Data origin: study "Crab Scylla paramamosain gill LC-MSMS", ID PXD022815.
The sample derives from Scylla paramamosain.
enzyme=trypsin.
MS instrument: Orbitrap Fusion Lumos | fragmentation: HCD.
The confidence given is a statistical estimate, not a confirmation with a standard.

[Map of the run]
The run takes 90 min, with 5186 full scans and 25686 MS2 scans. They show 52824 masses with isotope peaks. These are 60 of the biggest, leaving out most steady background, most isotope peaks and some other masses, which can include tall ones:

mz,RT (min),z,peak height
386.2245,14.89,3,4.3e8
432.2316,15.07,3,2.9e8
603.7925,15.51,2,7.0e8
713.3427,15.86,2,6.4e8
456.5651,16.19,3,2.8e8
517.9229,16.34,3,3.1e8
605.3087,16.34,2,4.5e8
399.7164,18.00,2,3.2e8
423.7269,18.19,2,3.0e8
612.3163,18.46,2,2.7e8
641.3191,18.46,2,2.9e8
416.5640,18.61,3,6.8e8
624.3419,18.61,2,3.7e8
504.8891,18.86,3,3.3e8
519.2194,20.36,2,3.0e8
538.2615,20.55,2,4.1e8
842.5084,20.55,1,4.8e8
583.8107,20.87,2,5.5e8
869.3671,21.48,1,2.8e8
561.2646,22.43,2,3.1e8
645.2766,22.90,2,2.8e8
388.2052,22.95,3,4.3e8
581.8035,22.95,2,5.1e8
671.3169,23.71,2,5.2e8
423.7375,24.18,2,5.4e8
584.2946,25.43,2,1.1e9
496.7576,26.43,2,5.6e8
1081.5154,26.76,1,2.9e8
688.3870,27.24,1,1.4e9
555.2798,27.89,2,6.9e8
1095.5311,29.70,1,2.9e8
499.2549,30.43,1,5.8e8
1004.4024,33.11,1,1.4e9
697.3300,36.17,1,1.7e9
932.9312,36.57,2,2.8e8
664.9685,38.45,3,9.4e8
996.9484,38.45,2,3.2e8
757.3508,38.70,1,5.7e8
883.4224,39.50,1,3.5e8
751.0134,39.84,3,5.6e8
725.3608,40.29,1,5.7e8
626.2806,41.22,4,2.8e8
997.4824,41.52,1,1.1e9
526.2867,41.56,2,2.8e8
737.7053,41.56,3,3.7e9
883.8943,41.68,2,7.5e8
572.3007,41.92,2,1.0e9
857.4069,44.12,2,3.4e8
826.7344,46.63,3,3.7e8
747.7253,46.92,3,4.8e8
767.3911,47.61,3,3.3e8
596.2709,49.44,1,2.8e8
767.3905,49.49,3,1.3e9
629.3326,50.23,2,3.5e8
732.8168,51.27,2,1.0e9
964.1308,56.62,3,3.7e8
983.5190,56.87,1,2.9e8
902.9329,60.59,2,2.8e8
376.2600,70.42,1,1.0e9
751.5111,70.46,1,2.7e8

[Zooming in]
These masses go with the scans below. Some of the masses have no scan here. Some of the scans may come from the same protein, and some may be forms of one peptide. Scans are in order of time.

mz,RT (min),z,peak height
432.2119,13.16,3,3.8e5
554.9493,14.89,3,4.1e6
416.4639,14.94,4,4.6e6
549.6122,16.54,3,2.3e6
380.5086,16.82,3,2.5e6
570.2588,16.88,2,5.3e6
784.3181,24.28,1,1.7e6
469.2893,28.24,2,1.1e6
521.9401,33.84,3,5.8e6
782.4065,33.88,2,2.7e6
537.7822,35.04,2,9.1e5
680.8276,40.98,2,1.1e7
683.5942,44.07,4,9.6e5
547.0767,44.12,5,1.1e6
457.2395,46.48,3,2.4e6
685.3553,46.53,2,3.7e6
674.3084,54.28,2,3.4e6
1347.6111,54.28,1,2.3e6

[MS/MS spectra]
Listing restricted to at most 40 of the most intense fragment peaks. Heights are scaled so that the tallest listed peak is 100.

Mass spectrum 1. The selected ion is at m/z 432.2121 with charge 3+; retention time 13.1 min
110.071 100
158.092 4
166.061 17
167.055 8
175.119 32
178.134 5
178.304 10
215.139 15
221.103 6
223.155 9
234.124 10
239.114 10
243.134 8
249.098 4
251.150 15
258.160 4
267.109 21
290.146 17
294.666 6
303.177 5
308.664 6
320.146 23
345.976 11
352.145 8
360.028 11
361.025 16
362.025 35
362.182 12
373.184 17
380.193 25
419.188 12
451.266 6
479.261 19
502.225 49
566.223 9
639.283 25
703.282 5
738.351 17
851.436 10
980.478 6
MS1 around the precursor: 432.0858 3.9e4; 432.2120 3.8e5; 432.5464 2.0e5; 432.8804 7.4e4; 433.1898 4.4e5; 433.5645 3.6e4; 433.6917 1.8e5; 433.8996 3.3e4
Possible sequences:
#1 IHEIVHM[Oxidation]EDR [99%]
Matched peaks: 110.07 H immonium; 158.09 y1-NH3+; 175.12 y1+; 223.16 a2+; 251.15 b2+; 290.15 y2+; 320.15 y5-CH4SO++; 352.15 y5++; 362.18 b3-H2O+; 380.19 b3+; 419.19 y3+; 479.26 int. HEIV; 502.23 y4-CH4SO+; 566.22 y4+; 639.28 y5-CH4SO+; 703.28 y5+; 738.35 y6-CH4SO+; 851.44 y7-CH4SO+; 980.48 y8-CH4SO+

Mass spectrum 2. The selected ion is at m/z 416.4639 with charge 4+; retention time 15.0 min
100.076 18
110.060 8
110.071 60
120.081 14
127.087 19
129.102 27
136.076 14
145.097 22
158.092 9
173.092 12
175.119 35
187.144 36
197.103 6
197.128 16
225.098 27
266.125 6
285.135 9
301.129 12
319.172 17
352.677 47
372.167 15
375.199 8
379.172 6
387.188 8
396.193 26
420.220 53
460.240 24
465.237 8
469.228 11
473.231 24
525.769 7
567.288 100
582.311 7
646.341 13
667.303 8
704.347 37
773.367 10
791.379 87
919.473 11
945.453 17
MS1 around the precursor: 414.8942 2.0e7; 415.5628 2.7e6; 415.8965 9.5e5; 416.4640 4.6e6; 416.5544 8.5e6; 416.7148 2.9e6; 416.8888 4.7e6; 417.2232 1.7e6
Possible sequences:
#1 AYHQLLNRYEAER [99%]
Matched peaks: 110.07 H immonium; 136.08 Y immonium; 158.09 y1-NH3+; 175.12 y1+; 372.17 b3+; 375.20 y3+; 469.23 y7++; 525.77 y8++; 582.31 y9++; 646.34 y10++; 667.30 y5+

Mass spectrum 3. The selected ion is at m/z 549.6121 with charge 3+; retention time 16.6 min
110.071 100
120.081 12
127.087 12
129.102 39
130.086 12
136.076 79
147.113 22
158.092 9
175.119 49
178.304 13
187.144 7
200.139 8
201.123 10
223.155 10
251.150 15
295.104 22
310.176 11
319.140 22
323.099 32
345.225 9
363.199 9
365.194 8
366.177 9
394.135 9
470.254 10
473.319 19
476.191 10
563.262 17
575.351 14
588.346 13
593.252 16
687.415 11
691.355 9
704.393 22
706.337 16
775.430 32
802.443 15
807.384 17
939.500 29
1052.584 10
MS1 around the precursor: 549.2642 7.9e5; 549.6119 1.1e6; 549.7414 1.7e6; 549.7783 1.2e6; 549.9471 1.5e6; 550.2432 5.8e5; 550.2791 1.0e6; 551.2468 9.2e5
Possible sequences:
#1 NDDIHLHDVDKIGR [99%]
Matched peaks: 110.07 H immonium; 158.09 y1-NH3+; 175.12 y1+; 345.23 y3+; 366.18 int. DIH; 470.25 y8++; 473.32 y4+; 588.35 y5+; 687.42 y6+; 802.44 y7+; 939.50 y8+; 1052.58 y9+

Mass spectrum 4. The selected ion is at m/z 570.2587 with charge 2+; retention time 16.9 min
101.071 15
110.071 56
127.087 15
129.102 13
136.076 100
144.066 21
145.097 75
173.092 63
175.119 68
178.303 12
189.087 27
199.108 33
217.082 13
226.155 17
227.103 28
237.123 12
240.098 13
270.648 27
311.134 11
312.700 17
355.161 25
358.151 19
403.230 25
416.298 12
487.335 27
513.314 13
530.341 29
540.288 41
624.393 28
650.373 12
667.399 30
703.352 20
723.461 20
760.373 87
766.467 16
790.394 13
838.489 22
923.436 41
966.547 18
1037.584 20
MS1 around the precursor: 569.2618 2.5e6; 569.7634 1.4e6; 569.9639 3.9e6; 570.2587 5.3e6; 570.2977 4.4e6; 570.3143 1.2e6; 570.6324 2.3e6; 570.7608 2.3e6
Possible sequences:
#1 DTYGYHIDR [99%]
Matched peaks: 110.07 H immonium; 136.08 Y immonium; 175.12 y1+; 189.09 a2+; 217.08 b2+; 270.65 y4++; 358.15 int. GYH; 403.23 y3+; 540.29 y4+; 703.35 y5+; 760.37 y6+; 923.44 y7+

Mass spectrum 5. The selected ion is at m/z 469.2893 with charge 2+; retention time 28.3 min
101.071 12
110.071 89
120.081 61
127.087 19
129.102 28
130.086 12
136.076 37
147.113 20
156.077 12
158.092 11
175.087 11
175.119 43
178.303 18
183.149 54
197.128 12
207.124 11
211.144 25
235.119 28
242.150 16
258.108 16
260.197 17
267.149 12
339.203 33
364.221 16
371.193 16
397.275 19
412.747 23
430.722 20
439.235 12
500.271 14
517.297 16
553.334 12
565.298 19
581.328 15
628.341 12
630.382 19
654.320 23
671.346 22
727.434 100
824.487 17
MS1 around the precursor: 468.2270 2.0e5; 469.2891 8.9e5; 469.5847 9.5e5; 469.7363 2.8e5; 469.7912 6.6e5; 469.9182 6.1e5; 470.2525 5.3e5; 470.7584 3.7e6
Possible sequences:
#1 LPPLQELK [99%]
Matched peaks: 101.07 Q immonium; 129.10 y1-H2O+; 130.09 y1-NH3+; 147.11 y1+; 183.15 a2+; 211.14 b2+; 260.20 y2+; 339.20 int. PLQ; 364.22 y6++; 371.19 int. LQE; 412.75 y7++; 500.27 y4-NH3+; 517.30 y4+; 565.30 int. PPLQE; 581.33 int. PLQEL; 630.38 y5+; 727.43 y6+; 824.49 y7+

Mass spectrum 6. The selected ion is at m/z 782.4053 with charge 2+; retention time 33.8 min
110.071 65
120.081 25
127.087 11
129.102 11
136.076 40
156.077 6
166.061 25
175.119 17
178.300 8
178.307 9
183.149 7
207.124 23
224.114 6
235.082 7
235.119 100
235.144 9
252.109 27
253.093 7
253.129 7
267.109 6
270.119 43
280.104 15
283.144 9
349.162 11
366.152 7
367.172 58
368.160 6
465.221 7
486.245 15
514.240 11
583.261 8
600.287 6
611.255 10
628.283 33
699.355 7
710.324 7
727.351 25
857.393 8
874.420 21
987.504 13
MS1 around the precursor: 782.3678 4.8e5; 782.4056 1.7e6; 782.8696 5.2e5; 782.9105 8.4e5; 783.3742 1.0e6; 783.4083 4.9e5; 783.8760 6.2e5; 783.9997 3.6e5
Possible sequences:
#1 VYNHNVFIPIPHN [99%]
Matched peaks: 110.07 H immonium; 120.08 F immonium; 136.08 Y immonium; 207.12 int. PH-CO; 235.12 int. PH; 235.14 a2+; 252.11 y2-H2O+; 253.09 y2-NH3+; 270.12 y2+; 349.16 y3-H2O+; 366.15 int. NHN; 367.17 y3+; 465.22 int. NHNV; 486.25 a4+; 514.24 b4+; 600.29 a5+; 611.26 b5-NH3+; 628.28 b5+; 699.36 a6+; 710.32 b6-NH3+; 727.35 b6+; 857.39 b7-NH3+; 874.42 b7+; 987.50 b8+

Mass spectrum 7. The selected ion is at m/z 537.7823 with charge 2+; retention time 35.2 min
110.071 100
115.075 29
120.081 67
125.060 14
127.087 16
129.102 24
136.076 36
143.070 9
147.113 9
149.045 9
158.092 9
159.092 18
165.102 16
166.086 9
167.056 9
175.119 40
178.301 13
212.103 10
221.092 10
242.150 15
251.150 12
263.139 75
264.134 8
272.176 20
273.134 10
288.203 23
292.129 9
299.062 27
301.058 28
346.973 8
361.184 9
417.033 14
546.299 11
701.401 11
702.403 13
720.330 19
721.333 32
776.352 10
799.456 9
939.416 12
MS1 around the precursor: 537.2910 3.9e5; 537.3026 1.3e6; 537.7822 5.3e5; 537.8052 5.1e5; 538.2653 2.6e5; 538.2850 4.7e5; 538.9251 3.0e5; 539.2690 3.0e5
Possible sequences:
#1 GAIIPFDEGR [55%]
Matched peaks: 120.08 F immonium; 158.09 y1-NH3+; 175.12 y1+; 242.15 b3+; 361.18 y3+; 720.33 y6+

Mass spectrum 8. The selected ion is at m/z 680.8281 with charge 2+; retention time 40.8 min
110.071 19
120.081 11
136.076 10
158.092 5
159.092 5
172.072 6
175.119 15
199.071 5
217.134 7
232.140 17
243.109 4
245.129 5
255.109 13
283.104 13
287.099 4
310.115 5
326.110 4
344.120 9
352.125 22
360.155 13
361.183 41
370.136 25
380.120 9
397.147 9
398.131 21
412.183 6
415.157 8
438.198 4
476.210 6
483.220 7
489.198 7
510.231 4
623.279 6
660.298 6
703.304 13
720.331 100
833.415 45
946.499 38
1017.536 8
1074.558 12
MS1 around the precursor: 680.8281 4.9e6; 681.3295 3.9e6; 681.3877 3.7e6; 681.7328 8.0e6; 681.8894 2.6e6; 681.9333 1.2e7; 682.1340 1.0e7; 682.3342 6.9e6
Possible sequences:
#1 DGNGAIIPFDEGR [99%]
Matched peaks: 120.08 F immonium; 158.09 y1-NH3+; 172.07 int. GN; 175.12 y1+; 217.13 int. PF-CO; 232.14 y2+; 243.11 int. NGA; 245.13 int. PF; 287.10 b3+; 326.11 b4-H2O+; 344.12 b4+; 360.16 int. PFD; 361.18 y3+; 397.15 b5-H2O+; 398.13 b5-NH3+; 415.16 b5+; 476.21 y4+; 489.20 int. PFDE; 510.23 b6-H2O+; 623.28 y5+; 703.30 y6-NH3+; 720.33 y6+; 833.42 y7+; 946.50 y8+; 1017.54 y9+; 1074.56 y10+

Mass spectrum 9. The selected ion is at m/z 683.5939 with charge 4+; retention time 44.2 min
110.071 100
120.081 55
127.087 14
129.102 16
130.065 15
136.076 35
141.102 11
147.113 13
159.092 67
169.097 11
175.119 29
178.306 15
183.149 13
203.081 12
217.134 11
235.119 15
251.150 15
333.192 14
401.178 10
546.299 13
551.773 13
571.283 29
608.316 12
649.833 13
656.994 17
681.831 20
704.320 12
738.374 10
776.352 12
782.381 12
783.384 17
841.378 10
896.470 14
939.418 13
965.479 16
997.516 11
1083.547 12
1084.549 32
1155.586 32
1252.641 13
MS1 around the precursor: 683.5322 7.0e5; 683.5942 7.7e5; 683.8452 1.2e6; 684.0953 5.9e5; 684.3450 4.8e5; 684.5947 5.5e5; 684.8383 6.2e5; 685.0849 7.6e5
Possible sequences:
#1 REDIGVGTHHLM[Oxidation]IHLENPFWWK [90%]
Matched peaks: 110.07 H immonium; 120.08 F immonium; 129.10 y1-H2O+; 147.11 y1+; 159.09 W immonium; 251.15 int. HL; 333.19 y2+; 401.18 b3+; 551.77 b10++; 571.28 b5+; 608.32 b11++; 656.99 b17+++; 681.83 b12++; 738.37 b13++; 965.48 b9+

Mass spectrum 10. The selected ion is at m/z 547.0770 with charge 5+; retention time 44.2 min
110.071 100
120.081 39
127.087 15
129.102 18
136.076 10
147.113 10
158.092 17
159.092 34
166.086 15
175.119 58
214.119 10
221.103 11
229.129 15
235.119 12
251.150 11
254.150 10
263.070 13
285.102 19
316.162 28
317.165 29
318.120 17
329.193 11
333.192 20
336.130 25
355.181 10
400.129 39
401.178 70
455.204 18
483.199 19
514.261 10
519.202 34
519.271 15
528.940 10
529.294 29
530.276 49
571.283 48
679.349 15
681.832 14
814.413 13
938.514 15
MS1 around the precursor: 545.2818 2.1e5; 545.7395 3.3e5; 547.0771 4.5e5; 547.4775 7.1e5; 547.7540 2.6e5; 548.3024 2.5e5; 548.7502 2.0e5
Same neutral mass as scan 9, in a different charge state and at about the same time. Shared peaks include that scan's b3+, b5+, b12++, y1+ and y2+.
Possible sequences:
#1 REDIGVGTHHLM[Oxidation]IHLENPFWWK [90%]
Matched peaks: 110.07 H immonium; 120.08 F immonium; 129.10 y1-H2O+; 147.11 y1+; 159.09 W immonium; 214.12 int. GVG; 251.15 int. HL; 316.16 y2-NH3+; 333.19 y2+; 355.18 b7-H2O++; 401.18 b3+; 514.26 b4+; 519.27 y3+; 571.28 b5+; 681.83 b12++

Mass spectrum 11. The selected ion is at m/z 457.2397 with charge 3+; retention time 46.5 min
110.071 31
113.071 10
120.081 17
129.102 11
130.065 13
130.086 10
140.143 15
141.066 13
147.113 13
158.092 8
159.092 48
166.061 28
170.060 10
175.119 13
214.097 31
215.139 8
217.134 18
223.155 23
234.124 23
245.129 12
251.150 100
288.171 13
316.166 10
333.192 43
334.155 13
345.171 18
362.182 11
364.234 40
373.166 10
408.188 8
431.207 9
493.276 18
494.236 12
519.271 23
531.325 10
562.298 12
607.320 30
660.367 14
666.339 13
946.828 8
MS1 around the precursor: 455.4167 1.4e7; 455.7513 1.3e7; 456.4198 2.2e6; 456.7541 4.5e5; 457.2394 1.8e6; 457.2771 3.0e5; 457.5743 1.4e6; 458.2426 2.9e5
Against scan 10, the neutral mass is about 1361.65 Da lighter. Recurring here: scan 10's y1+, y2+ and y3+.
Possible sequences:
#1 IHLENPFWWK [99%]
Matched peaks: 110.07 H immonium; 120.08 F immonium; 129.10 y1-H2O+; 130.09 y1-NH3+; 147.11 y1+; 159.09 W immonium; 217.13 int. PF-CO; 223.16 a2+; 245.13 int. PF; 251.15 b2+; 316.17 y2-NH3+; 333.19 y2+; 334.16 int. FW; 345.17 int. WW-CO; 364.23 b3+; 373.17 int. WW; 431.21 int. PFW; 493.28 b4+; 494.24 int. HLEN; 519.27 y3+; 607.32 b5+; 666.34 y4+

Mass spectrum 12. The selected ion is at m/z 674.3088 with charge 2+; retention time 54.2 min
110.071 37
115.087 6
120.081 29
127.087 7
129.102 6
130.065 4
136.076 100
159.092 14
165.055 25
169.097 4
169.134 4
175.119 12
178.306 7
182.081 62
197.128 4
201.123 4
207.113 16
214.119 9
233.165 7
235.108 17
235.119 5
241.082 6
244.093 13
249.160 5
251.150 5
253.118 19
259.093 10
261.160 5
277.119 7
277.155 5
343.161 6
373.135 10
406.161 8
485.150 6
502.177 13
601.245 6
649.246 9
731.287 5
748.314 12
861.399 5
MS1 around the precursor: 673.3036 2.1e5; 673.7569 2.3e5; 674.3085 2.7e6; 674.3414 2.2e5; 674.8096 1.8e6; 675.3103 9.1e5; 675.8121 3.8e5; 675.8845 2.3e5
Possible sequences:
#1 VNEEEFIYAAY [99%]
Matched peaks: 120.08 F immonium; 136.08 Y immonium; 182.08 y1+; 214.12 b2+; 233.17 int. FI-CO; 235.11 y2-H2O+; 241.08 int. EE-H2O; 244.09 int. NE; 249.16 int. IY-CO; 253.12 y2+; 259.09 int. EE; 261.16 int. FI; 277.12 int. EF; 277.16 int. IY; 343.16 b3+; 373.14 int. NEE; 406.16 int. EEF; 502.18 int. NEEE; 601.25 b5+; 731.29 b6-NH3+; 748.31 b6+; 861.40 b7+

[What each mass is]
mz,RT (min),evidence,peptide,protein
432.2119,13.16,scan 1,IHEIVHM[Oxidation]EDR,Cryptocyanin (A0AAW0UDB6)
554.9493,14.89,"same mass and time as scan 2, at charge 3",AYHQLLNRYEAER,Cryptocyanin (A0AAW0UDB6)
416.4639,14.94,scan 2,AYHQLLNRYEAER,Cryptocyanin (A0AAW0UDB6)
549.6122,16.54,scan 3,NDDIHLHDVDKIGR,Cryptocyanin (A0AAW0UDB6)
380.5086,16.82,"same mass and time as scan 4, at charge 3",DTYGYHIDR,Cryptocyanin (A0AAW0UDB6)
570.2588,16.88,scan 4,DTYGYHIDR,Cryptocyanin (A0AAW0UDB6)
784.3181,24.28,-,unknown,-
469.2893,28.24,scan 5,LPPLQELK,Cryptocyanin (A0AAW0UDB6)
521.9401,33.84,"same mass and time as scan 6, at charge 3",VYNHNVFIPIPHN,a variant or close relative of Cryptocyanin (A0AAW0UDB6)
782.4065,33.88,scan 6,VYNHNVFIPIPHN,a variant or close relative of Cryptocyanin (A0AAW0UDB6)
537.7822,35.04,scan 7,GAIIPFDEGR (uncertain),"Cryptocyanin (A0AAW0UDB6), if the peptide is right"
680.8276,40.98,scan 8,DGNGAIIPFDEGR,Cryptocyanin (A0AAW0UDB6)
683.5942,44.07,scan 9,REDIGVGTHHLM[Oxidation]IHLENPFWWK,Cryptocyanin (A0AAW0UDB6)
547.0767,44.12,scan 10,REDIGVGTHHLM[Oxidation]IHLENPFWWK,Cryptocyanin (A0AAW0UDB6)
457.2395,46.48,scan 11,IHLENPFWWK,Cryptocyanin (A0AAW0UDB6)
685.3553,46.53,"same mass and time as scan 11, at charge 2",IHLENPFWWK,Cryptocyanin (A0AAW0UDB6)
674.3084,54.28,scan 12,VNEEEFIYAAY,Cryptocyanin (A0AAW0UDB6)
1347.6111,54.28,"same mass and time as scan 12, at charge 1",VNEEEFIYAAY,Cryptocyanin (A0AAW0UDB6)

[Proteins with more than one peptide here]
- Scans 1, 2, 3, 4, 5, 6, 8, 9, 10, 11 and 12: 10 peptides of Cryptocyanin (O3P69_003805, A0AAW0UDB6) or of its close relatives. Scan 7 may belong here too.